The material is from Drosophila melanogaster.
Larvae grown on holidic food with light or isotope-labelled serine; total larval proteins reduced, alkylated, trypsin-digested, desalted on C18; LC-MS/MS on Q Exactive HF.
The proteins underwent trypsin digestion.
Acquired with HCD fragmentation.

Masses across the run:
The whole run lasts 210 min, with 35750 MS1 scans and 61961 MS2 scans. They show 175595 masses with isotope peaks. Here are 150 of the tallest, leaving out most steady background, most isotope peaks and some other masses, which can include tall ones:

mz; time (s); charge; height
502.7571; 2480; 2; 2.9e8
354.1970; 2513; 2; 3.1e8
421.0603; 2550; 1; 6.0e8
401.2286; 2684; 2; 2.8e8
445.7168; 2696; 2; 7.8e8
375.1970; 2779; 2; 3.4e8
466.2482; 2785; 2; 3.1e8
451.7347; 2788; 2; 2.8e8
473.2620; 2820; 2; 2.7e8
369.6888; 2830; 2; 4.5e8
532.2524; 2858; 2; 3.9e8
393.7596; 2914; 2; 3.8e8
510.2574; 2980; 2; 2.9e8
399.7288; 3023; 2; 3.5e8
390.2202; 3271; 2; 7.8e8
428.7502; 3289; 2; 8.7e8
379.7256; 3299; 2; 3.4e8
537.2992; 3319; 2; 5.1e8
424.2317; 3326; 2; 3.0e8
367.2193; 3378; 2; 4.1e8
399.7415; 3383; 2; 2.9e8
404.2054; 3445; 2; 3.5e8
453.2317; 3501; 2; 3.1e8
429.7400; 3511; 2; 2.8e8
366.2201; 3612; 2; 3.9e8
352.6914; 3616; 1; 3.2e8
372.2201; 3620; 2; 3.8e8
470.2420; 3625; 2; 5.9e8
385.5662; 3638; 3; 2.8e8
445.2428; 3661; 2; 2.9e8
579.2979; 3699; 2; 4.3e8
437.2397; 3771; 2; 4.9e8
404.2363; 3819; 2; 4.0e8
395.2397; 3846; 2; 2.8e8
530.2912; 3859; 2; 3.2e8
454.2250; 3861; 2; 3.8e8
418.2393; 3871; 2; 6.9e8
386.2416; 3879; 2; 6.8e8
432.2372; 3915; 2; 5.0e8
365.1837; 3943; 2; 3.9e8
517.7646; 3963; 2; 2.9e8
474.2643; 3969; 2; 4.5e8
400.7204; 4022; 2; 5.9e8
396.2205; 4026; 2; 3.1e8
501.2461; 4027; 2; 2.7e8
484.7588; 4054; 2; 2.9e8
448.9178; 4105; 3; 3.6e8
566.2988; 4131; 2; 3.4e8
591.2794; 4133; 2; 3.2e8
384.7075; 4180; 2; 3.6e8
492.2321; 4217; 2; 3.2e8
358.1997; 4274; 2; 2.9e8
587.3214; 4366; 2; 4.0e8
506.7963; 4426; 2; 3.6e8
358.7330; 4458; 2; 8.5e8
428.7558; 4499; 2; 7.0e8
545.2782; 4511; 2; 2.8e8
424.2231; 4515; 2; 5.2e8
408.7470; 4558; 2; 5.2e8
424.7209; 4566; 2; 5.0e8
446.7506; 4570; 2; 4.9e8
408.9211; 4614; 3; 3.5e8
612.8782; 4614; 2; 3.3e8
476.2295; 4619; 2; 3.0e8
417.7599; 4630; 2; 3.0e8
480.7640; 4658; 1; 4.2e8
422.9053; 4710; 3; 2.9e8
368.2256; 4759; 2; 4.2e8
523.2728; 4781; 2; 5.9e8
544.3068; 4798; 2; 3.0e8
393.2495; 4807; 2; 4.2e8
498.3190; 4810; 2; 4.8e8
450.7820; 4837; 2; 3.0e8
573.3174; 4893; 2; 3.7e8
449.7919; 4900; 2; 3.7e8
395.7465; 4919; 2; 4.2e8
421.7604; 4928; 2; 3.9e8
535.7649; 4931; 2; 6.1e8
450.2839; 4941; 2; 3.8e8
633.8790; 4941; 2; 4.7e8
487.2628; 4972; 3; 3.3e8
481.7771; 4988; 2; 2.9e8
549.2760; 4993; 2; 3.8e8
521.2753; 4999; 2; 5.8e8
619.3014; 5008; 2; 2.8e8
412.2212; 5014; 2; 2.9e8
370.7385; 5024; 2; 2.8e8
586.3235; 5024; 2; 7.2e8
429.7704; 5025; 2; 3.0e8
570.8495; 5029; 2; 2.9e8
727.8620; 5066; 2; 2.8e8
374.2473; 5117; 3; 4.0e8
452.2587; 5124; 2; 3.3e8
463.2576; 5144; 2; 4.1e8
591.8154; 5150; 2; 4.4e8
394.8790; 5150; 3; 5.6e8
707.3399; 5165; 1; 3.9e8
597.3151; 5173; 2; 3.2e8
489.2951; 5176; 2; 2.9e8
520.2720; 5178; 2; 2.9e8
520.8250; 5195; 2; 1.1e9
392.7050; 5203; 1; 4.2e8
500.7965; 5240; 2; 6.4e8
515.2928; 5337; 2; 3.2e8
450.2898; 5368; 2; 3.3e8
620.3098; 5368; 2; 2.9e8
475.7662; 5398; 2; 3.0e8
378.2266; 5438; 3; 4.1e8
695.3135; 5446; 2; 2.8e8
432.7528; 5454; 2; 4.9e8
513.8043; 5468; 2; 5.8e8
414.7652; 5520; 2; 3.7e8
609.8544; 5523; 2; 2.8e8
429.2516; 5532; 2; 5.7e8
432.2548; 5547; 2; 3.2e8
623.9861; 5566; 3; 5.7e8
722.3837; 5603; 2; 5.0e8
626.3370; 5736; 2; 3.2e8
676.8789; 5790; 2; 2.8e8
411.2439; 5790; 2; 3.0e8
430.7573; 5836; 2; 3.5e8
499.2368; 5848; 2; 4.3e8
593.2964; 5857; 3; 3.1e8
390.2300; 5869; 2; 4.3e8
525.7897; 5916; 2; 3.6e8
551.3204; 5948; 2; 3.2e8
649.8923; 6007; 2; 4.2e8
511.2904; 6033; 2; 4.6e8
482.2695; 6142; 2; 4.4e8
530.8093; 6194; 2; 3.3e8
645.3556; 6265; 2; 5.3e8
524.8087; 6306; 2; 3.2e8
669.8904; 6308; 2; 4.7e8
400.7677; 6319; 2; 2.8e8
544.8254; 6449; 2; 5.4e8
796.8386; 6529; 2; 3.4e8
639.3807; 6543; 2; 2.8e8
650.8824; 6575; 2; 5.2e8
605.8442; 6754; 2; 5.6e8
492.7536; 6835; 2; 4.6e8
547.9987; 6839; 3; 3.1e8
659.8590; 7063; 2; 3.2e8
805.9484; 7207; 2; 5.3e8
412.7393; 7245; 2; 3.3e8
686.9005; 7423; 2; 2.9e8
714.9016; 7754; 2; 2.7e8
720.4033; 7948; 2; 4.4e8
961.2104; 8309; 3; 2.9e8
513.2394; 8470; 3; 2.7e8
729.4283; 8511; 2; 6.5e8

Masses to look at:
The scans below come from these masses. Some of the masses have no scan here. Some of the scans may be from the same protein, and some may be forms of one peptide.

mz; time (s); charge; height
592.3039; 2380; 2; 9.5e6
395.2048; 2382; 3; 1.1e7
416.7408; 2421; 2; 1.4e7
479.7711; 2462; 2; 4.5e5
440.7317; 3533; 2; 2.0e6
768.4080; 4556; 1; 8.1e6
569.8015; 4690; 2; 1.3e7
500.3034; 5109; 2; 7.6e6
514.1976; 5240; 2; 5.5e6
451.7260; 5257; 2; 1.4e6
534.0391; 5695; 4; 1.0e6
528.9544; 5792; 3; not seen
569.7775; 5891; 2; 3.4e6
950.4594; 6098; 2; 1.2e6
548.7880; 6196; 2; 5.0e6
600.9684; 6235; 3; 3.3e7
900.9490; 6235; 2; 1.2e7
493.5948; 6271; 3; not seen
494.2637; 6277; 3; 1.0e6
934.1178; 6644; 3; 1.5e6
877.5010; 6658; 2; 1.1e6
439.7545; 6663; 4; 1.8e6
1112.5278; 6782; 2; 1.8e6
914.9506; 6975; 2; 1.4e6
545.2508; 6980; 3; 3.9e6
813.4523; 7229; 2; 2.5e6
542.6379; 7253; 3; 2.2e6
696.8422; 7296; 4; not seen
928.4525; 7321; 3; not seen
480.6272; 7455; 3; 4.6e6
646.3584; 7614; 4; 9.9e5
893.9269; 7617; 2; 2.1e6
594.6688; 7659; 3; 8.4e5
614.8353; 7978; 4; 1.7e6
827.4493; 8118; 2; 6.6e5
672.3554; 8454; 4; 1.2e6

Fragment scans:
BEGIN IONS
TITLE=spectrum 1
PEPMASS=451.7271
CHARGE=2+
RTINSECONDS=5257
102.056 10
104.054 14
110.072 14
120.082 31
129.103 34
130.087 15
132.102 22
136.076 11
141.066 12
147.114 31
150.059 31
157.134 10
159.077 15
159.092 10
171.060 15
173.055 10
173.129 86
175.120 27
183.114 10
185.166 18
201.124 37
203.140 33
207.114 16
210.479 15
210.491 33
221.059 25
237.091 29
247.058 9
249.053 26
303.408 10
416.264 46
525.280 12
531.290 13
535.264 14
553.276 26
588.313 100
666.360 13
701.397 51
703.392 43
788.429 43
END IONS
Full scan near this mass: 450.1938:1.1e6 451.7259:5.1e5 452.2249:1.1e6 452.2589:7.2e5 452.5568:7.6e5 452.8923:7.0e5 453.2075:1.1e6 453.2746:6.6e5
Fragment annotation: 150.06 y_1 +M | 237.09 y_2 +S | 553.28 b_6 | 666.36 b_7 +L | 535.26 b_6-H2O | 525.28 a_6 | 104.05 immonium M | 110.07 immonium H
Potential peptides:
1. HTGSGILSM - 60%
2. another sequence or form - 40%
Protein: Peptidyl-prolyl cis-trans isomerase (Cyp1, P25007), if the peptide is right

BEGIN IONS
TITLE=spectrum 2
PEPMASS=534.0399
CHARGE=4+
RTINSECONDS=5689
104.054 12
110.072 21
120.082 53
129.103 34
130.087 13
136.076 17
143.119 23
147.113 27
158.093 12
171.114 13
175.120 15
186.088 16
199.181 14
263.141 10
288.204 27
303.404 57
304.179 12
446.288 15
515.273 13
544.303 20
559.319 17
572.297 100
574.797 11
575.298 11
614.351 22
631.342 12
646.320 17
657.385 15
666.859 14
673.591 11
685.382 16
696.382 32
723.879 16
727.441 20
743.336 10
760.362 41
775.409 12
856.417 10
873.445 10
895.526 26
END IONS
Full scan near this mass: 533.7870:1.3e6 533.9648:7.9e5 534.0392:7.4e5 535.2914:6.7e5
Fragment annotation: 147.11 y_1 +K | 559.32 y_5 | 696.38 y_6 +H | 574.80 y_10 2+ | 631.34 y_11 2+ +L | 666.86 y_12 2+ +A | 723.88 y_13 2+ +N | 304.18 b_2 +RF | 515.27 b_4 +PN | 572.30 b_5 +G | 685.38 b_6 +L | 129.10 y_1-H2O | 130.09 y_1-NH3 | 544.30 a_5 | 657.39 a_6 | 143.12 int(GL-CO) | 158.09 int(NA-CO) | 171.11 int(GL) | 186.09 int(NA) | 110.07 immonium H | 120.08 immonium F | 575.30 y_10 2+ isotope
Potential peptides:
1. RFPNGLNALSDHIHNQGLK selected as M+2 - 99%
Protein: Alpha-galactosidase (CT24026, Q7K127)

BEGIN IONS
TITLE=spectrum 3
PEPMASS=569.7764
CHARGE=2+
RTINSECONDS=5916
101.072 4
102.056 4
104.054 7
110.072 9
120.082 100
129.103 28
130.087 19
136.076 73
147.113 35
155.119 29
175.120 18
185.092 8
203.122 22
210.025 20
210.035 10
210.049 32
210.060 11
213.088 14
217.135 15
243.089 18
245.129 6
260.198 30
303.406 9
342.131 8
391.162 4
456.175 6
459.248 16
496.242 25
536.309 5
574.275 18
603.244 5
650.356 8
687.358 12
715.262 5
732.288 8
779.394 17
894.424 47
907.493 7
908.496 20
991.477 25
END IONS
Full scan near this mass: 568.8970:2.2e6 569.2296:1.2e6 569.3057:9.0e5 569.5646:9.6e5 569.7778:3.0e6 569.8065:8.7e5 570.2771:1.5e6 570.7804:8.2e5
Fragment annotation: 147.11 y_1 +K | 260.20 y_2 +L | 536.31 y_4 +FE | 650.36 y_5 +N | 779.39 y_6 +E | 894.42 y_7 +D | 991.48 y_8 +P | 496.24 y_8 2+ | 245.13 b_2 +FP | 603.24 b_5 +DEN | 129.10 y_1-H2O | 130.09 y_1-NH3 | 217.14 a_2 | 185.09 int(PD-CO) | 213.09 int(PD) | 342.13 int(PDE) | 391.16 int(ENF) | 456.18 int(PDEN) | 732.29 int(PDENFE) | 102.06 immonium E | 120.08 immonium F
Potential peptides:
1. FPDENFELK - 99%
Protein: Peptidyl-prolyl cis-trans isomerase (Cyp1, P25007)

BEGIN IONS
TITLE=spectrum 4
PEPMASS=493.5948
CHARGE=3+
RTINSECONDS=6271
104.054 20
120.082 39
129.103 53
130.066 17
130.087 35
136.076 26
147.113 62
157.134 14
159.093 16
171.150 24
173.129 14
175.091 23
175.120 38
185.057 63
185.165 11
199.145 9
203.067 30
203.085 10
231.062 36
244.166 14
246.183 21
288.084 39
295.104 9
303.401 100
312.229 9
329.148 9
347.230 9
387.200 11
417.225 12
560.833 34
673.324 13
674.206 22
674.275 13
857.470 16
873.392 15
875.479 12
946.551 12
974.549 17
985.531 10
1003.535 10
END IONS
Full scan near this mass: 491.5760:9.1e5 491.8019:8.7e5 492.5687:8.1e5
Fragment annotation: 147.11 y_1 +K | 246.18 y_2 +V | 347.23 y_3 +T | 560.83 y_9 2+ | 231.06 b_2 +DD | 288.08 b_3 +G | 129.10 y_1-H2O | 130.09 y_1-NH3 | 203.07 a_2 | 417.23 int(PYR) | 120.08 immonium F | 136.08 immonium Y
Potential peptides:
1. DDGAPYRIPFTVK - 99%
Protein: Alpha-galactosidase (CT24026, Q7K127)

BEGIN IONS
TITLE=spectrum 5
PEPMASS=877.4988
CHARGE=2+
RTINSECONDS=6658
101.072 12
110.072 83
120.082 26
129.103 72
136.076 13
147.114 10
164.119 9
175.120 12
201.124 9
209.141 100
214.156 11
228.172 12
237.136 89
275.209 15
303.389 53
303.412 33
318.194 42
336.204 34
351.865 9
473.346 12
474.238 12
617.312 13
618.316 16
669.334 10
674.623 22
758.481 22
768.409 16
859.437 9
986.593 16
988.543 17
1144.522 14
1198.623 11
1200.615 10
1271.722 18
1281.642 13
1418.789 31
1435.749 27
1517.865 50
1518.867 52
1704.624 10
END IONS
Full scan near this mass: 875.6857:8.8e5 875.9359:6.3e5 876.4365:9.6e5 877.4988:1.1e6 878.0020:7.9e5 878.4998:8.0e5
Fragment annotation: 147.11 y_1 +K | 275.21 y_2 +K | 473.35 y_4 +VV | 758.48 y_7 +GLD | 986.59 y_9 +VE | 1271.72 y_12 +GEV | 1418.79 y_13 +F | 1517.87 y_14 +V | 237.14 b_2 +HV | 336.20 b_3 +V | 669.33 b_6 +FGE | 768.41 b_7 +V | 129.10 y_1-H2O | 318.19 b_3-H2O | 209.14 a_2 | 228.17 int(VK) | 110.07 immonium H | 120.08 immonium F | 1518.87 y_14 isotope
Potential peptides:
1. HVVFGEVVEGLDVVKK - 99%
Protein: Peptidyl-prolyl cis-trans isomerase (Cyp1, P25007)

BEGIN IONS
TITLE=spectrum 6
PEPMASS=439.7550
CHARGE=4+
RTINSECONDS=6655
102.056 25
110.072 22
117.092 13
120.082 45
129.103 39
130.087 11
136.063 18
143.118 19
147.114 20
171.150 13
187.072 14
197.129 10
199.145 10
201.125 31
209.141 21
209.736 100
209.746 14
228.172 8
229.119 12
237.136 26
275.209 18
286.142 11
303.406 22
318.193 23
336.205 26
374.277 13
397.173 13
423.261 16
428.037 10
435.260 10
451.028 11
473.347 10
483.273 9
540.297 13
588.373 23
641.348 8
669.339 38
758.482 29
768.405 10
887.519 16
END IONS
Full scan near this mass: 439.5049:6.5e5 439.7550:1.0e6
Fragment annotation: 147.11 y_1 +K | 275.21 y_2 +K | 374.28 y_3 +V | 473.35 y_4 +V | 588.37 y_5 +D | 758.48 y_7 +GL | 887.52 y_8 +E | 237.14 b_2 +HV | 336.21 b_3 +V | 483.27 b_4 +F | 540.30 b_5 +G | 669.34 b_6 +E | 768.41 b_7 +V | 129.10 y_1-H2O | 130.09 y_1-NH3 | 435.26 y_8-H2O 2+ | 318.19 b_3-H2O | 209.14 a_2 | 641.35 a_6 | 171.15 int(VV-CO) | 187.07 int(GE) | 199.15 int(VV) | 201.13 int(EV-CO) | 228.17 int(VK) | 229.12 int(EV) | 286.14 int(GEV) | 102.06 immonium E | 110.07 immonium H | 120.08 immonium F
Potential peptides:
1. HVVFGEVVEGLDVVKK selected as M+2 - 99%
Protein: Peptidyl-prolyl cis-trans isomerase (Cyp1, P25007)

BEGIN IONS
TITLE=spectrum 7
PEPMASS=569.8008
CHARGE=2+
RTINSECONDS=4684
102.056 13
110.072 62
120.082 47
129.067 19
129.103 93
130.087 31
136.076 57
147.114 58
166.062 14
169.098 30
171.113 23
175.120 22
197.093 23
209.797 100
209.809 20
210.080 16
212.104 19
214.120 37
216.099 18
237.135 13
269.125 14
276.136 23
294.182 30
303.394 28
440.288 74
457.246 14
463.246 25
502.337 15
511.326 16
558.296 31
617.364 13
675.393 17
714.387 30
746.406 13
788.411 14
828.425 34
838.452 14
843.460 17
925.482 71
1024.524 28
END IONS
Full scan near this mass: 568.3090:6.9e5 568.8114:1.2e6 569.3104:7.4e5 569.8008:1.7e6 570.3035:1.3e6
Fragment annotation: 147.11 y_1 +K | 457.25 y_3 +FY | 558.30 y_4 +T | 714.39 y_6 +GV | 828.43 y_7 +N | 925.48 y_8 +P | 463.25 y_8 2+ | 214.12 b_2 +VN | 129.10 y_1-H2O | 130.09 y_1-NH3 | 197.09 b_2-NH3 | 269.13 int(PNG) | 120.08 immonium F | 136.08 immonium Y
Potential peptides:
1. VNPNGVTFYK - 98%
Protein: Alpha-galactosidase (CT24026, Q7K127)

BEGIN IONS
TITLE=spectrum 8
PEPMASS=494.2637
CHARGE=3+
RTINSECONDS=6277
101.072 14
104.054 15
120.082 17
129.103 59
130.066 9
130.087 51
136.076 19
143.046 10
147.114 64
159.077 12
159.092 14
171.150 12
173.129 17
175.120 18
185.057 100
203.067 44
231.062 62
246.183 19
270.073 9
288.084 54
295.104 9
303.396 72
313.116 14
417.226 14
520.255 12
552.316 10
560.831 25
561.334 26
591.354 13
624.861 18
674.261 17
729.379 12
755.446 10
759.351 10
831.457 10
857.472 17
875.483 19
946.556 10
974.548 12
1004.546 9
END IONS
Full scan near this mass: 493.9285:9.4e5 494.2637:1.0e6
Fragment annotation: 147.11 y_1 +K | 246.18 y_2 +V | 591.35 y_5 +PFT | 560.83 y_9 2+ | 624.86 y_11 2+ +GA | 231.06 b_2 +DD | 288.08 b_3 +G | 129.10 y_1-H2O | 130.09 y_1-NH3 | 552.32 y_9-NH3 2+ | 270.07 b_3-H2O | 203.07 a_2 | 417.23 int(PYR) | 120.08 immonium F | 136.08 immonium Y | 561.33 y_9 2+ isotope
Potential peptides:
1. DDGAPYRIPFTVK selected as M+2 - 99%
Protein: Alpha-galactosidase (CT24026, Q7K127)

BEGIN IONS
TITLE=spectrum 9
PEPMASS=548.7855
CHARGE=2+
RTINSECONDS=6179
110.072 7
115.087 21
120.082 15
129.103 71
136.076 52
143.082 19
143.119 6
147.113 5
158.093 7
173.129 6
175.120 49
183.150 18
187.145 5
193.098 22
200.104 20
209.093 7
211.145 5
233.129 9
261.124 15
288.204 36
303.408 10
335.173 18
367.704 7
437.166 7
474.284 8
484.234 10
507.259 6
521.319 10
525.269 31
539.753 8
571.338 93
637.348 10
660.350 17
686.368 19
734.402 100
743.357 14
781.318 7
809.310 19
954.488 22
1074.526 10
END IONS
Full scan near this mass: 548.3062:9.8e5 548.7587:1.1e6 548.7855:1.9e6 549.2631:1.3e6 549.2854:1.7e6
Fragment annotation: 175.12 y_1 +R | 288.20 y_2 +I | 474.28 y_3 +W | 734.40 y_5 +IM[+15.9949] | 367.70 y_5 2+ | 200.10 b_2 +QA | 158.09 y_1-NH3 | 335.17 a_3 | 136.08 immonium Y
Potential peptides:
1. QAYIM[+15.9949]WIR - 70%
2. another sequence or form - 30%
Protein: AT01075p (CG13923, Q9W081), if the peptide is right

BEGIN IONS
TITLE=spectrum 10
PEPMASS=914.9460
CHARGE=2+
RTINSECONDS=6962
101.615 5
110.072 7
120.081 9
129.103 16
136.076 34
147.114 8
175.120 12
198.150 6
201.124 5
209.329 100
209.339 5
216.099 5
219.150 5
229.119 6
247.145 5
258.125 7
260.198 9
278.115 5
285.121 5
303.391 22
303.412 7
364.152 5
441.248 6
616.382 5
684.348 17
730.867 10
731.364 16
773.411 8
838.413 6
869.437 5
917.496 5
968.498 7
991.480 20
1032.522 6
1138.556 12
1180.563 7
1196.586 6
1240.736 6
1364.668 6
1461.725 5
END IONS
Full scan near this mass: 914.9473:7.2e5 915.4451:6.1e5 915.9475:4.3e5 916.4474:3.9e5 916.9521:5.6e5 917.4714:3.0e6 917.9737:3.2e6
Fragment annotation: 147.11 y_1 +K | 260.20 y_2 +L | 991.48 y_8 | 1138.56 y_9 +F | 229.12 b_2 +[+27.9949]-SI | 838.41 b_7 | 129.10 y_1-H2O | 201.12 a_2 | 120.08 immonium F | 136.08 immonium Y
Potential peptides:
1. [+27.9949]-SIYGNKFPDENFELK - 35%
2. another sequence or form - 65%
Protein: Peptidyl-prolyl cis-trans isomerase (Cyp1, P25007), if the peptide is right

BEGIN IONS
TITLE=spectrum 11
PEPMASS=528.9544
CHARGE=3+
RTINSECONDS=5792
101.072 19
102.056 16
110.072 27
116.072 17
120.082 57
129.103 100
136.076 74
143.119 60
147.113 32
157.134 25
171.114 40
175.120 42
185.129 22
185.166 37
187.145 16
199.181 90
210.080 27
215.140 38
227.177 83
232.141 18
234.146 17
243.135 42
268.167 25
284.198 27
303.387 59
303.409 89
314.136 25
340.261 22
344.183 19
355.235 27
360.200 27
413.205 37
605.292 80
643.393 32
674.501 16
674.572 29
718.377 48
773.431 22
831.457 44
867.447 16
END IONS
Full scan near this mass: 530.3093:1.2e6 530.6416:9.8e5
Fragment annotation: 175.12 y_1 +R | 232.14 y_2 +G | 360.20 y_3 +Q | 643.39 y_6 +LGI | 171.11 b_2 +AV | 284.20 b_3 +I | 355.24 b_4 +A | 143.12 a_2 | 101.07 immonium Q | 102.06 immonium E
Potential peptides:
1. AVIAVDQDELGIQGR selected as M+1 - 99%
Protein: Alpha-galactosidase (CT24026, Q7K127)

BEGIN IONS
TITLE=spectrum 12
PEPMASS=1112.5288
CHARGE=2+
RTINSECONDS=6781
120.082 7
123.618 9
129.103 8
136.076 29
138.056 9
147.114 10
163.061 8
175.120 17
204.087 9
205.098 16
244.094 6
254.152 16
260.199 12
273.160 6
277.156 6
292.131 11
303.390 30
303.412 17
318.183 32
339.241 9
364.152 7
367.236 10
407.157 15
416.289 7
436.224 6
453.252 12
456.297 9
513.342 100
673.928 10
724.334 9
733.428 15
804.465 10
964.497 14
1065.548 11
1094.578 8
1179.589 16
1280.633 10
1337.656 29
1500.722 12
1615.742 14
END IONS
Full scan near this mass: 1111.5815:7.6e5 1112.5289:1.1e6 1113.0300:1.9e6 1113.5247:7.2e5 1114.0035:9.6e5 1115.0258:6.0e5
Fragment annotation: 147.11 y_1 +K | 260.20 y_2 +I | 416.29 y_4 +GV | 513.34 y_5 +P | 733.43 y_7 +GY | 804.47 y_8 +A | 964.50 y_9 +C[+57.0215] | 1065.55 y_10 +T | 1179.59 y_11 +N | 1280.63 y_12 +T | 1337.66 y_13 +G | 1500.72 y_14 +Y | 1615.74 y_15 +D | 205.10 b_2 +FG | 318.18 b_3 +L | 724.33 b_6 +YQD | 129.10 y_1-H2O | 244.09 int(QD) | 254.15 int(PGV) | 277.16 int(LY) | 292.13 int(YQ) | 367.24 int(PGVI) | 407.16 int(YQD) | 120.08 immonium F | 136.08 immonium Y
Potential peptides:
1. FGLYQDYGTNTC[+57.0215]AGYPGVIK - 99%
Protein: Alpha-galactosidase (CT24026, Q7K127)

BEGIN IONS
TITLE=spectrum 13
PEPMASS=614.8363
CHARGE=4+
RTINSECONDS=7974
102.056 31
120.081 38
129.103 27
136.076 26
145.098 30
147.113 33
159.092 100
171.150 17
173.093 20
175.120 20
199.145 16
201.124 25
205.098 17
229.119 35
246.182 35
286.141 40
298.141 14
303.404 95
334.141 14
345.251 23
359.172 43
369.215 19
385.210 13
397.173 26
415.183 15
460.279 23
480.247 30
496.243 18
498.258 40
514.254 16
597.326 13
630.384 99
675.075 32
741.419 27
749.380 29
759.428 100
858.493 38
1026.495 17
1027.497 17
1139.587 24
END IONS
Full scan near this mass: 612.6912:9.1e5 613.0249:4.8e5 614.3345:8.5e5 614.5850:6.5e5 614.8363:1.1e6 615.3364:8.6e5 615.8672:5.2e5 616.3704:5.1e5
Fragment annotation: 147.11 y_1 +K | 246.18 y_2 +V | 345.25 y_3 +V | 460.28 y_4 +D | 630.38 y_6 +GL | 759.43 y_7 +E | 858.49 y_8 +V | 173.09 b_2 +TA | 359.17 b_3 +W | 749.38 b_13 2+ | 129.10 y_1-H2O | 741.42 y_7-H2O | 145.10 a_2 | 171.15 int(VV-CO) | 199.15 int(VV) | 201.12 int(LD-CO) | 205.10 int(FG) | 229.12 int(LD) | 286.14 int(GEV) | 334.14 int(FGE) | 385.21 int(GEVV) | 415.18 int(EGLD) | 102.06 immonium E | 120.08 immonium F | 159.09 immonium W
Potential peptides:
1. TAWLDNKHVVFGEVVEGLDVVK selected as M+2 - 90%
Protein: Peptidyl-prolyl cis-trans isomerase (Cyp1, P25007)

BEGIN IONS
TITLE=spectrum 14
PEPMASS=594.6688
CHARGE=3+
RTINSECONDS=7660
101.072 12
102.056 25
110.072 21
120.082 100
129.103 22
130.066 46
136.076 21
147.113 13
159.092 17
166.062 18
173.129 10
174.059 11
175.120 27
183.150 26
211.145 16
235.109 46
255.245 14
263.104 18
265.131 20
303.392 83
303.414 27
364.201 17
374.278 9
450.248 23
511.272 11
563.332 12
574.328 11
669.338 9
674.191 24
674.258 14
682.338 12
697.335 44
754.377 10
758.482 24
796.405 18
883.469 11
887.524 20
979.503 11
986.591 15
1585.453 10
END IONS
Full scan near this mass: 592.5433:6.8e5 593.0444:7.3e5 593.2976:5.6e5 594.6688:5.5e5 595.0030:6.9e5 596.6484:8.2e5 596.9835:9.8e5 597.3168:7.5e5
Compared with scan 5, this peptide measures about 28.00 Da heavier. Recurring here: that scan's y_1, y_7 and y_9. Moved by the same mass: that scan's b_2 to 265.13, b_3 to 364.20, b_6 to 697.34, b_7 to 796.41.
Fragment annotation: 147.11 y_1 +K | 374.28 y_3 +VK | 758.48 y_7 | 887.52 y_8 +E | 986.59 y_9 +V | 166.06 b_1 +[+27.9949]-H | 265.13 b_2 +V | 364.20 b_3 +V | 511.27 b_4 +F | 697.34 b_6 +GE | 796.41 b_7 +V | 129.10 y_1-H2O | 669.34 a_6 | 102.06 immonium E | 110.07 immonium H | 120.08 immonium F
Potential peptides:
1. [+27.9949]-HVVFGEVVEGLDVVKK - 85%
2. another sequence or form - 15%
Protein: Peptidyl-prolyl cis-trans isomerase (Cyp1, P25007)

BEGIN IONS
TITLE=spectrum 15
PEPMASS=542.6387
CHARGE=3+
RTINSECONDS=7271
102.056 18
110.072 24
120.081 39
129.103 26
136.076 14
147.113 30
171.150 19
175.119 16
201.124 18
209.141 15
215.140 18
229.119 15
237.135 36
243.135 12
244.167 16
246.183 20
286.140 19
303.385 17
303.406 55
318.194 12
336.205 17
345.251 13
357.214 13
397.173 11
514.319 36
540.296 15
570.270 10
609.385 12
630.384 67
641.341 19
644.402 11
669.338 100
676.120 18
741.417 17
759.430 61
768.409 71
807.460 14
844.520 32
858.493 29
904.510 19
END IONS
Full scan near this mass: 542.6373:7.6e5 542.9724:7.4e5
Compared with scan 5, this peptide measures about 128.09 Da lighter. Shared peaks include scan 5's b_2, b_3, b_6, b_7 and y_1. Moved by the same mass: that scan's y_4 to 345.25 (y_3 here), y_7 to 630.38 (y_6 here), y_9 to 858.49 (y_8 here).
Fragment annotation: 147.11 y_1 +K | 246.18 y_2 +V | 345.25 y_3 +V | 630.38 y_6 +GLD | 759.43 y_7 +E | 858.49 y_8 +V | 237.14 b_2 +HV | 336.21 b_3 +V | 540.30 b_5 +FG | 669.34 b_6 +E | 768.41 b_7 +V | 129.10 y_1-H2O | 741.42 y_7-H2O | 318.19 b_3-H2O | 209.14 a_2 | 641.34 a_6 | 201.12 int(EV-CO) | 229.12 int(EV) | 286.14 int(GEV) | 102.06 immonium E | 110.07 immonium H | 120.08 immonium F
Potential peptides:
1. HVVFGEVVEGLDVVK - 99%
Protein: Peptidyl-prolyl cis-trans isomerase (Cyp1, P25007)

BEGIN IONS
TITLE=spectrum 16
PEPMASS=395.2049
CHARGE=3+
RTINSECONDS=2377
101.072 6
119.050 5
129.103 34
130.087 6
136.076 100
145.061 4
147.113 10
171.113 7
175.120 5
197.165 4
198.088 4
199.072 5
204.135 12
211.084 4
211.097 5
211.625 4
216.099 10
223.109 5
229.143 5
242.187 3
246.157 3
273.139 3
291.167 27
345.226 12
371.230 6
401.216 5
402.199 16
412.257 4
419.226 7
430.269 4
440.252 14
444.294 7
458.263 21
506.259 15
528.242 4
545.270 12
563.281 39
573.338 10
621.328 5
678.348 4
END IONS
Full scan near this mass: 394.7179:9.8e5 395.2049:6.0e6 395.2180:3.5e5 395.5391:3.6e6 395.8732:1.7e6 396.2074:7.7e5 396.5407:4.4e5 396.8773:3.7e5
Fragment annotation: 147.11 y_1 +K | 204.14 y_2 +G | 291.17 y_3 +S | 419.23 y_4 +Q | 506.26 y_5 +S | 563.28 y_6 +G | 242.19 b_2 +KI | 371.23 b_3 +E | 458.26 b_4 +S | 621.33 b_5 +Y | 678.35 b_6 +G | 129.10 y_1-H2O | 130.09 y_1-NH3 | 401.22 y_4-H2O | 402.20 y_4-NH3 | 545.27 y_6-H2O | 273.14 y_6-H2O 2+ | 440.25 b_4-H2O | 430.27 a_4 | 145.06 int(GS) | 198.09 int(SQ-H2O) | 216.10 int(SQ) | 101.07 immonium Q | 136.08 immonium Y
Potential peptides:
1. KIESYGSQSGK - 99%
Protein: Peptidyl-prolyl cis-trans isomerase (Cyp1, P25007)

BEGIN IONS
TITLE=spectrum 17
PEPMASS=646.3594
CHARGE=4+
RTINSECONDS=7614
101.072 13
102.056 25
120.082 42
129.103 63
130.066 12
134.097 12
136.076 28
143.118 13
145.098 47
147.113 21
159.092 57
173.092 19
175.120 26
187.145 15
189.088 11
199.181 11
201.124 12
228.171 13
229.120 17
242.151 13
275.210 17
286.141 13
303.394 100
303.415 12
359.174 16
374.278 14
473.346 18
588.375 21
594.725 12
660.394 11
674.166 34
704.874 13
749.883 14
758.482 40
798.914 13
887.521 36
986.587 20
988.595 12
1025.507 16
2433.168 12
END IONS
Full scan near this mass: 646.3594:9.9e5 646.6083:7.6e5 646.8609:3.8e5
Against scan 5, this peptide measures about 828.43 Da heavier. Recurring here: scan 5's y_1, y_2, y_4, y_7 and y_9.
Fragment annotation: 147.11 y_1 +K | 275.21 y_2 +K | 374.28 y_3 +V | 473.35 y_4 +V | 588.38 y_5 +D | 758.48 y_7 +GL | 887.52 y_8 +E | 986.59 y_9 +V | 173.09 b_2 +TA | 359.17 b_3 +W | 798.91 b_14 2+ | 129.10 y_1-H2O | 145.10 a_2 | 201.12 int(LD-CO) | 228.17 int(VK) | 229.12 int(LD) | 286.14 int(GEV) | 102.06 immonium E | 120.08 immonium F | 159.09 immonium W
Potential peptides:
1. TAWLDNKHVVFGEVVEGLDVVKK - 90%
Protein: Peptidyl-prolyl cis-trans isomerase (Cyp1, P25007)

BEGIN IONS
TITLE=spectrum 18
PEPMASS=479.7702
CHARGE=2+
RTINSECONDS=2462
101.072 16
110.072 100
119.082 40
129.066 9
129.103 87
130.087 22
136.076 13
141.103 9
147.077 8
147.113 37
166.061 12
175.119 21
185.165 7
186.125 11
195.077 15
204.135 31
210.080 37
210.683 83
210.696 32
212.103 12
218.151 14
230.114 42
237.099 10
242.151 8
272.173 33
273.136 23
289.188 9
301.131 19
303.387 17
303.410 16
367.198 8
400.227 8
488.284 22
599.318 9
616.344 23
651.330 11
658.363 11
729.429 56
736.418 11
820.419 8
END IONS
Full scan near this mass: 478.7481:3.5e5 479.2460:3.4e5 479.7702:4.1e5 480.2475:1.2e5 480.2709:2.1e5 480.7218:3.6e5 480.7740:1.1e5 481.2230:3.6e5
Fragment annotation: 147.11 y_1 +K | 218.15 y_2 +A | 289.19 y_3 +A | 488.28 y_5 +AQ | 616.34 y_6 +Q | 729.43 y_7 +L | 230.11 b_2 +TQ | 129.10 y_1-H2O | 130.09 y_1-NH3 | 599.32 y_6-NH3 | 212.10 b_2-H2O | 101.07 immonium Q
Potential peptides:
1. TQLQAQAAK - 99%
Protein: Uncharacterized protein, isoform A (Dmel\CG18327, A1Z9L9)

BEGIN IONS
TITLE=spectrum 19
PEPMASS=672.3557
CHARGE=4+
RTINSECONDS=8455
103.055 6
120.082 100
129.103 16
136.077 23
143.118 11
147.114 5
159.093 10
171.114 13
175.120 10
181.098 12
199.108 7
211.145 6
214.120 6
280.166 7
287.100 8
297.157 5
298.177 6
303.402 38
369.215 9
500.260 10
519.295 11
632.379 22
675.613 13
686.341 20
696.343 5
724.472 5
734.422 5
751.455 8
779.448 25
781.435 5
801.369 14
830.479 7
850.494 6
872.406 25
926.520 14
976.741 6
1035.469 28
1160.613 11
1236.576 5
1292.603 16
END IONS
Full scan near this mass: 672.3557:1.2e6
Fragment annotation: 175.12 y_1 +R | 500.26 y_4 +SHT | 686.34 y_5 +W | 801.37 y_6 +D | 872.41 y_7 +A | 1035.47 y_8 +Y | 1292.60 y_11 +GSI | 696.34 y_12 2+ +V | 519.30 b_5 | 632.38 b_6 +I | 779.45 b_7 +F | 926.52 b_8 +F | 751.46 a_7 | 143.12 int(AV-CO) | 171.11 int(AV) | 181.10 int(PT-H2O) | 199.11 int(PT) | 280.17 int(PTV-H2O) | 298.18 int(PTV) | 369.22 int(PTVA) | 120.08 immonium F | 136.08 immonium Y | 159.09 immonium W
Potential peptides:
1. KYGAVIFFPTVAVGSIYADWSHTR selected as M+1 - 99%
Protein: Uncharacterized protein, isoform A (Dmel\CG45089, X2JCX4)

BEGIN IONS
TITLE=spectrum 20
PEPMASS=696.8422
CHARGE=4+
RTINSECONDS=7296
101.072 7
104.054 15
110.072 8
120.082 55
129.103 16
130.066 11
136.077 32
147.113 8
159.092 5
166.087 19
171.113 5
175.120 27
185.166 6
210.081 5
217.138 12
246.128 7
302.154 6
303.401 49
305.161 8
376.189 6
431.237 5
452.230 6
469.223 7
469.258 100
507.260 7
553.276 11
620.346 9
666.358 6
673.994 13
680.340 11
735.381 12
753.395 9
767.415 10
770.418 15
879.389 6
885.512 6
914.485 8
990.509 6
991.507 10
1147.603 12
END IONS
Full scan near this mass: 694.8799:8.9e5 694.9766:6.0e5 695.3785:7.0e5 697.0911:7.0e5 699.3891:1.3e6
Fragment annotation: 147.11 y_1 +K | 507.26 y_4 +C[+57.0215]TV | 620.35 y_5 +I | 767.42 y_6 +F | 914.49 y_7 +F | 553.28 b_6 | 666.36 b_7 +L | 753.40 b_8 +S | 129.10 y_1-H2O | 735.38 b_8-H2O | 101.07 immonium Q | 104.05 immonium M | 110.07 immonium H | 120.08 immonium F
Potential peptides:
1. HTGSGILSMANAGANTNGSQFFIC[+57.0215]TVK selected as M+1 - 80%
2. HTGSGILSMANAGANTN[+0.9840]GSQFFIC[+57.0215]TVK - 5%
3. another sequence or form - 15%
Protein: Peptidyl-prolyl cis-trans isomerase (Cyp1, P25007)

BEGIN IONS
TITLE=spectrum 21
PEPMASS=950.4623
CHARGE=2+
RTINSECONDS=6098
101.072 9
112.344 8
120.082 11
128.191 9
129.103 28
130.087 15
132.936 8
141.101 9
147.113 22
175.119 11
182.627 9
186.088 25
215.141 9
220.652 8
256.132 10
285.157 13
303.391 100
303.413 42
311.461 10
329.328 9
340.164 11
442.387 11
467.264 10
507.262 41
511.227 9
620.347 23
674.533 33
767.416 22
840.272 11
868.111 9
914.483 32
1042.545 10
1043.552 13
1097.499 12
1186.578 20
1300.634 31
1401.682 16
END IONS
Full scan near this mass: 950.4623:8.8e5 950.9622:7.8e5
Fragment annotation: 147.11 y_1 +K | 507.26 y_4 +C[+57.0215]TV | 620.35 y_5 +I | 767.42 y_6 +F | 914.48 y_7 +F | 1042.55 y_8 +Q | 1300.63 y_11 +NGS | 1401.68 y_12 +T | 186.09 b_2 +AN | 129.10 y_1-H2O | 130.09 y_1-NH3 | 101.07 immonium Q | 120.08 immonium F | 1043.55 y_8 isotope
Potential peptides:
1. ANAGANTNGSQFFIC[+57.0215]TVK - 99%
Protein: Peptidyl-prolyl cis-trans isomerase (Cyp1, P25007)

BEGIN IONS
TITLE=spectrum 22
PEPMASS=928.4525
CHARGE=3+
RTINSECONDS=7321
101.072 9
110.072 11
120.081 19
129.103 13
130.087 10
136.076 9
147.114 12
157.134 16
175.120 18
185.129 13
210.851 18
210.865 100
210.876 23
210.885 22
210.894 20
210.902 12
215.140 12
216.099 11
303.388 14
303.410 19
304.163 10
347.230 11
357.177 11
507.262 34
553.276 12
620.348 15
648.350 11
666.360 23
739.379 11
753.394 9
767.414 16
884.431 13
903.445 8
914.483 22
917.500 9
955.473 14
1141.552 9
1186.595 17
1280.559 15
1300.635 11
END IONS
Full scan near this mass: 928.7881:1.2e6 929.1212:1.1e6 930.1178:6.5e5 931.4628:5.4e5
Against scan 21, the neutral mass is about 883.43 Da heavier. Recurring here: scan 21's y_1, y_4, y_5, y_6, y_7 and y_11.
Fragment annotation: 147.11 y_1 +K | 347.23 y_3 +TV | 507.26 y_4 +C[+57.0215] | 620.35 y_5 +I | 767.41 y_6 +F | 914.48 y_7 +F | 1186.60 y_10 +GSQ | 1300.64 y_11 +N | 553.28 b_6 | 666.36 b_7 +L | 753.39 b_8 +S | 884.43 b_9 +M | 955.47 b_10 +A | 129.10 y_1-H2O | 130.09 y_1-NH3 | 648.35 b_7-H2O | 101.07 immonium Q | 110.07 immonium H | 120.08 immonium F
Potential peptides:
1. HTGSGILSMANAGANTNGSQFFIC[+57.0215]TVK - 99%
Protein: Peptidyl-prolyl cis-trans isomerase (Cyp1, P25007)

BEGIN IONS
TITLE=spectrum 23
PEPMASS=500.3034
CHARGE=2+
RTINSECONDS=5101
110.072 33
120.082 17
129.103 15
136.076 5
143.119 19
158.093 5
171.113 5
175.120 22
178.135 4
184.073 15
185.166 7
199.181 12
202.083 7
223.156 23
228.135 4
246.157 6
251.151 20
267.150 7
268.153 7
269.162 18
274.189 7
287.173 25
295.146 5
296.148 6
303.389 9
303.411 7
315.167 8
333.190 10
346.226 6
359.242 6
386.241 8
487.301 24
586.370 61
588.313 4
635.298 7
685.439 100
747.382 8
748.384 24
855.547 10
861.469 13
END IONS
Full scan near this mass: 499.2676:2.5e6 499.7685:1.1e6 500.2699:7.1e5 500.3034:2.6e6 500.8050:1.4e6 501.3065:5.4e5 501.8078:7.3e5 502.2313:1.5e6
Fragment annotation: 175.12 y_1 +R | 246.16 y_2 +A | 359.24 y_3 +L | 487.30 y_4 +Q | 586.37 y_5 +V | 685.44 y_6 +V | 855.55 y_8 +GI | 202.08 b_3 +GSG | 315.17 b_4 +I | 158.09 y_1-NH3 | 184.07 b_3-H2O | 287.17 a_4 | 143.12 int(GI-CO) | 171.11 int(GI) | 228.14 int(VQ)
Potential peptides:
1. GSGIVVQLAR - 99%
Protein: Uncharacterized protein, isoform A (Dmel\CG45089, X2JCX4)

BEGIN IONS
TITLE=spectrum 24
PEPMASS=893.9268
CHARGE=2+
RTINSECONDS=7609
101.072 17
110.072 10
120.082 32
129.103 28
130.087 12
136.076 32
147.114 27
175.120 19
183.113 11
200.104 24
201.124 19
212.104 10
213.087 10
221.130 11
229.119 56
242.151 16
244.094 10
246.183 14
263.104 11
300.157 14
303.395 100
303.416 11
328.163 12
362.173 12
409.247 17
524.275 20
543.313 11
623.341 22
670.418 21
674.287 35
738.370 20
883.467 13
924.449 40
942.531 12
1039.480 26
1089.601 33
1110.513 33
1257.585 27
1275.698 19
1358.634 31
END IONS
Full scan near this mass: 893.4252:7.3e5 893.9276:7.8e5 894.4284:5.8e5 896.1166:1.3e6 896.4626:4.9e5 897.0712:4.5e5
Fragment annotation: 147.11 y_1 +K | 246.18 y_2 +V | 409.25 y_3 +Y | 524.28 y_4 +D | 623.34 y_5 +V | 738.37 y_6 +D | 924.45 y_7 +W | 1039.48 y_8 +D | 1110.51 y_9 +A | 1257.59 y_10 +F | 1358.63 y_11 +T | 229.12 b_2 +LD | 300.16 b_3 +A | 129.10 y_1-H2O | 130.09 y_1-NH3 | 201.12 a_2 | 200.10 int(AQ) | 101.07 immonium Q | 120.08 immonium F | 136.08 immonium Y
Potential peptides:
1. LDAQTFADWDVDYVK selected as M+1 - 99%
Protein: Alpha-galactosidase (CT24026, Q7K127)

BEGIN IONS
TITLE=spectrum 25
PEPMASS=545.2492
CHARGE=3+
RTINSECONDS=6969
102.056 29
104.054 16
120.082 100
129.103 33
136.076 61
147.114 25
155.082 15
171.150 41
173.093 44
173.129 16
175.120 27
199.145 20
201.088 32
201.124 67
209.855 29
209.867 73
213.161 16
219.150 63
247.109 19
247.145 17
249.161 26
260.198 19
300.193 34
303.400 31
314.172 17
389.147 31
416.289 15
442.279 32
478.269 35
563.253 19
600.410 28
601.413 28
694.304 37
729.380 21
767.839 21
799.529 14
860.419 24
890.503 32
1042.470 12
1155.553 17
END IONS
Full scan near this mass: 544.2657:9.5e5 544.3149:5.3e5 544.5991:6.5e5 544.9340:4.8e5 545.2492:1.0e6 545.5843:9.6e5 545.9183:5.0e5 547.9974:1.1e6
Fragment annotation: 175.12 y_1 +R | 442.28 y_4 +PLG | 563.25 y_10 2+ | 694.30 y_12 2+ +FD | 767.84 y_13 2+ +F | 247.15 b_2 +VF | 219.15 a_2 | 102.06 immonium E | 104.05 immonium M | 120.08 immonium F
Potential peptides:
1. VFFDMTADNEPLGR plus a sodium ion in place of a proton (+21.982 Da), site not determined - 40%
2. another sequence or form - 60%
Protein: Peptidyl-prolyl cis-trans isomerase (Cyp1, P25007), if the peptide is right

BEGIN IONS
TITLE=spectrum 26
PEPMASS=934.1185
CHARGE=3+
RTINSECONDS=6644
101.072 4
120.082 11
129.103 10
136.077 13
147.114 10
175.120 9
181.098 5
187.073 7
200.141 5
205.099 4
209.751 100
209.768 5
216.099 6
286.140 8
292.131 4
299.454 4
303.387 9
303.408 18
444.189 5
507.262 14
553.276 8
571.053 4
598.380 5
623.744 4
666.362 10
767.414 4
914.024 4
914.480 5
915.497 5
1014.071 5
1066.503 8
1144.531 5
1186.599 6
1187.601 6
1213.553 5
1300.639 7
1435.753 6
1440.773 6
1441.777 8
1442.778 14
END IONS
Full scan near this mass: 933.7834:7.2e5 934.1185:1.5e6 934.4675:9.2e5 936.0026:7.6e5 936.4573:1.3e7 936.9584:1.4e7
Fragment annotation: 147.11 y_1 +K | 507.26 y_4 +C[+57.0215]TV | 767.41 y_6 +FI | 914.48 y_7 +F | 1186.60 y_10 +GSQ | 1300.64 y_11 +N | 553.28 b_6 | 666.36 b_7 +L | 129.10 y_1-H2O | 101.07 immonium Q | 120.08 immonium F | 1187.60 y_10 isotope
Potential peptides:
1. HTGSGILSM[+15.9949]ANAGANTNGSQFFIC[+57.0215]TVK selected as M+1 - 85%
2. another sequence or form - 15%
Protein: Peptidyl-prolyl cis-trans isomerase (Cyp1, P25007)

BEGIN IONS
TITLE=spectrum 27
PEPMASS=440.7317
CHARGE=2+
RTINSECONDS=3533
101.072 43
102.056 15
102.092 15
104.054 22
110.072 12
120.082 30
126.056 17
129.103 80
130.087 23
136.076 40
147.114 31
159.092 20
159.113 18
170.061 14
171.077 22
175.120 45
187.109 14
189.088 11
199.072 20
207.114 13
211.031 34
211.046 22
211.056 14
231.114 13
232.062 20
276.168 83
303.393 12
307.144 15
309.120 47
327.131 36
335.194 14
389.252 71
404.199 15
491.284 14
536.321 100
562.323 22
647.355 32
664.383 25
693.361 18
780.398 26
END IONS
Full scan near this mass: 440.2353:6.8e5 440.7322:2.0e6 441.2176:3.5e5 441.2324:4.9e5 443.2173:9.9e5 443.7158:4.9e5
Fragment annotation: 175.12 y_1 +R | 276.17 y_2 +T | 389.25 y_3 +I | 536.32 y_4 +F | 664.38 y_5 +Q | 647.36 y_5-NH3 | 199.07 b_2-H2O | 327.13 b_3-H2O | 102.06 a_1 | 189.09 a_2 | 101.07 immonium Q | 120.08 immonium F
Potential peptides:
1. ESQFITR - 99%
Protein: Alpha-galactosidase (CT24026, Q7K127)

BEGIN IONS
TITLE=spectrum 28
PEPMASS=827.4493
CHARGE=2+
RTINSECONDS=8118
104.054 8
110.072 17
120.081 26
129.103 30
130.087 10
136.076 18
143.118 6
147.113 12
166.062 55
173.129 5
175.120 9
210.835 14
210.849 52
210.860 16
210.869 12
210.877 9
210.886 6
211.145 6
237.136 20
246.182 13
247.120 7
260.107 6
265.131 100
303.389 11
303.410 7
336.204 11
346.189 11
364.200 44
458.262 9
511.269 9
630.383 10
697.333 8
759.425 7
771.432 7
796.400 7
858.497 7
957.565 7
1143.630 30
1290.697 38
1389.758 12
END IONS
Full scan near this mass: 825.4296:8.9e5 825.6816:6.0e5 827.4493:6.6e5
Compared with scan 15, the neutral mass is about 27.99 Da heavier. The peaks in common include scan 15's y_1, y_2, y_6, y_7 and y_8. Shifted by that mass: scan 15's b_2 to 265.13, b_3 to 364.20, b_6 to 697.33, b_7 to 796.40.
Fragment annotation: 147.11 y_1 +K | 246.18 y_2 +V | 630.38 y_6 | 759.43 y_7 +E | 858.50 y_8 +V | 957.57 y_9 +V | 1143.63 y_11 +GE | 1290.70 y_12 +F | 1389.76 y_13 +V | 166.06 b_1 +[+27.9949]-H | 265.13 b_2 +V | 364.20 b_3 +V | 511.27 b_4 +F | 697.33 b_6 +GE | 796.40 b_7 +V | 129.10 y_1-H2O | 130.09 y_1-NH3 | 247.12 b_2-H2O | 346.19 b_3-H2O | 237.14 a_2 | 336.20 a_3 | 110.07 immonium H | 120.08 immonium F
Potential peptides:
1. [+27.9949]-HVVFGEVVEGLDVVK - 90%
Protein: Peptidyl-prolyl cis-trans isomerase (Cyp1, P25007)

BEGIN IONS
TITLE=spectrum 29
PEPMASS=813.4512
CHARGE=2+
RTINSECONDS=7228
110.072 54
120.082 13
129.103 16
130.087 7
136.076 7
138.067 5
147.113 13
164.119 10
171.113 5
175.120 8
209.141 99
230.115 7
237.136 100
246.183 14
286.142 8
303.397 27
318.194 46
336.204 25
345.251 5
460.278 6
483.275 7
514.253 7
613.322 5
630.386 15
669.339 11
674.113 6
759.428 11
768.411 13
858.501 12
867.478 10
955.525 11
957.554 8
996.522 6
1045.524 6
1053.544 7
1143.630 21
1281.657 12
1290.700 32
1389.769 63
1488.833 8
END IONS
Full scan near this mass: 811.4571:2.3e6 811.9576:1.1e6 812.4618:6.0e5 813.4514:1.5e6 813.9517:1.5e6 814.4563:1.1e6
The same neutral mass as scan 15, in a different charge state. Shared peaks include scan 15's b_6, b_7, y_1, y_2, y_3, y_6, y_7 and y_8.
Fragment annotation: 147.11 y_1 +K | 246.18 y_2 +V | 345.25 y_3 +V | 460.28 y_4 +D | 630.39 y_6 +GL | 759.43 y_7 +E | 858.50 y_8 +V | 1143.63 y_11 +GEV | 1290.70 y_12 +F | 1389.77 y_13 +V | 1488.83 y_14 +V | 237.14 b_2 +HV | 336.20 b_3 +V | 483.28 b_4 +F | 669.34 b_6 +GE | 768.41 b_7 +V | 867.48 b_8 +V | 996.52 b_9 +E | 1053.54 b_10 +G | 1281.66 b_12 +LD | 129.10 y_1-H2O | 130.09 y_1-NH3 | 318.19 b_3-H2O | 209.14 a_2 | 171.11 int(GL) | 286.14 int(GEV) | 110.07 immonium H | 120.08 immonium F
Potential peptides:
1. HVVFGEVVEGLDVVK - 99%
Protein: Peptidyl-prolyl cis-trans isomerase (Cyp1, P25007)

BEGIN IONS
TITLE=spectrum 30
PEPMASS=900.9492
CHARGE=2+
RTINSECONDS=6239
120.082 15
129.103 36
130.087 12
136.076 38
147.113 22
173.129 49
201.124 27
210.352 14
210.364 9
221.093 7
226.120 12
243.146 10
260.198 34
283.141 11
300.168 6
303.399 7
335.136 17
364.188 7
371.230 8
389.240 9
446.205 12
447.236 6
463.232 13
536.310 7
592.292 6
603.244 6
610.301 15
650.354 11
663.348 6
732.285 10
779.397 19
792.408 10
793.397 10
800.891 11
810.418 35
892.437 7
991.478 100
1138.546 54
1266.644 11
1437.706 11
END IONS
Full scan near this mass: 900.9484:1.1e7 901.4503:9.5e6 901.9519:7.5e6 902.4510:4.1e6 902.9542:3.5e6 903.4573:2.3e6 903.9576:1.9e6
Compared with scan 3, the neutral mass is about 662.35 Da heavier. Recurring here: scan 3's y_1, y_2, y_4, y_5, y_6 and y_8.
Fragment annotation: 147.11 y_1 +K | 260.20 y_2 +L | 389.24 y_3 +E | 536.31 y_4 +F | 650.35 y_5 +N | 779.40 y_6 +E | 991.48 y_8 +PD | 1138.55 y_9 +F | 1266.64 y_10 +K | 1437.71 y_12 +GN | 800.89 y_13 2+ +Y | 201.12 b_2 +SI | 364.19 b_3 +Y | 663.35 b_6 +GNK | 810.42 b_7 +F | 129.10 y_1-H2O | 130.09 y_1-NH3 | 371.23 y_3-H2O | 792.41 b_7-H2O | 793.40 b_7-NH3 | 173.13 a_2 | 892.44 parent-NH3 2+ | 221.09 int(YG) | 243.15 int(NK) | 300.17 int(GNK) | 335.14 int(YGN) | 447.24 int(GNKF) | 463.23 int(YGNK) | 603.24 int(PDENF) | 732.29 int(PDENFE) | 120.08 immonium F | 136.08 immonium Y
Potential peptides:
1. SIYGNKFPDENFELK - 99%
Protein: Peptidyl-prolyl cis-trans isomerase (Cyp1, P25007)

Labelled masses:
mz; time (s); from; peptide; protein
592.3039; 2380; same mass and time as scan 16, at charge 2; KIESYGSQSGK; Cyp1
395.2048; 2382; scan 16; KIESYGSQSGK; Cyp1
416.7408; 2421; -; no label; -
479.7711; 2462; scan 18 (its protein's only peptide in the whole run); TQLQAQAAK; Uncharacterized protein, isoform A (A1Z9L9) (rests on one peptide)
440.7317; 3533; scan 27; ESQFITR; Alpha-galactosidase (Q7K127)
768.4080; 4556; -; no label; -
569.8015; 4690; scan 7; VNPNGVTFYK; Alpha-galactosidase (Q7K127)
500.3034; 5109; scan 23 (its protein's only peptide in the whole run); GSGIVVQLAR; Uncharacterized protein, isoform A (X2JCX4) (rests on one peptide)
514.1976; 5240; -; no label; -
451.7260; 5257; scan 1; HTGSGILSM (uncertain); Cyp1, if the peptide is right
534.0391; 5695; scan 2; RFPNGLNALSDHIHNQGLK selected as M+2; Alpha-galactosidase (Q7K127)
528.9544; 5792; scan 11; AVIAVDQDELGIQGR selected as M+1; Alpha-galactosidase (Q7K127)
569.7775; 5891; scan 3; FPDENFELK; Cyp1
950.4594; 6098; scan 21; ANAGANTNGSQFFIC[+57.0215]TVK; Cyp1
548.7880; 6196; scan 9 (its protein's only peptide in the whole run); QAYIM[+15.9949]WIR (uncertain); AT01075p (Q9W081), if the peptide is right (rests on one peptide)
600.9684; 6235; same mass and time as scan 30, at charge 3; SIYGNKFPDENFELK; Cyp1
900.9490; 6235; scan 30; SIYGNKFPDENFELK; Cyp1
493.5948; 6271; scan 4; DDGAPYRIPFTVK; Alpha-galactosidase (Q7K127)
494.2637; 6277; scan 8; DDGAPYRIPFTVK selected as M+2; Alpha-galactosidase (Q7K127)
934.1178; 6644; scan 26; HTGSGILSM[+15.9949]ANAGANTNGSQFFIC[+57.0215]TVK selected as M+1; Cyp1
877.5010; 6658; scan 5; HVVFGEVVEGLDVVKK; Cyp1
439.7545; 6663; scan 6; HVVFGEVVEGLDVVKK selected as M+2; Cyp1
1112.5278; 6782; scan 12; FGLYQDYGTNTC[+57.0215]AGYPGVIK; Alpha-galactosidase (Q7K127)
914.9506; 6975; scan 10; [+27.9949]-SIYGNKFPDENFELK (only a guess); Cyp1, if the peptide is right
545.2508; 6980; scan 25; VFFDMTADNEPLGR + a sodium ion in place of a proton (+21.982 Da) (site open) (only a guess); Cyp1, if the peptide is right
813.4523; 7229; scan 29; HVVFGEVVEGLDVVK; Cyp1
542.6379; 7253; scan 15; HVVFGEVVEGLDVVK; Cyp1
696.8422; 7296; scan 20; HTGSGILSMANAGANTNGSQFFIC[+57.0215]TVK selected as M+1 (uncertain); Cyp1
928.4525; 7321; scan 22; HTGSGILSMANAGANTNGSQFFIC[+57.0215]TVK; Cyp1
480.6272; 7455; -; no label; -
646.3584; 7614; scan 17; TAWLDNKHVVFGEVVEGLDVVKK; Cyp1
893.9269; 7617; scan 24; LDAQTFADWDVDYVK selected as M+1; Alpha-galactosidase (Q7K127)
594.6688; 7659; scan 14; [+27.9949]-HVVFGEVVEGLDVVKK; Cyp1
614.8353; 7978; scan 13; TAWLDNKHVVFGEVVEGLDVVK selected as M+2; Cyp1
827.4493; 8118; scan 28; [+27.9949]-HVVFGEVVEGLDVVK; Cyp1
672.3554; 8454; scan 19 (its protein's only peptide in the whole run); KYGAVIFFPTVAVGSIYADWSHTR selected as M+1; Uncharacterized protein, isoform A (X2JCX4) (rests on one peptide)

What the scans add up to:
- Scans 2, 4, 7, 8, 11, 12, 24 and 27: 7 peptides of Alpha-galactosidase (CT24026, Q7K127). These scans cover residues 105-143, 147-161, 308-322, 357-369 and 397-413 of its 417 residues.
- Scans 3, 5, 6, 13, 14, 15, 16, 17, 20, 21, 22, 26, 28, 29 and 30: 9 peptides of Peptidyl-prolyl cis-trans isomerase (Cyp1, P25007). These scans cover residues 140-214 of its 227 residues. Scans 1, 10 and 25 may belong here too.
- Scans 19 and 23: 2 peptides of Uncharacterized protein, isoform A (Dmel\CG45089, X2JCX4). These scans cover residues 2-35 of its 54 residues.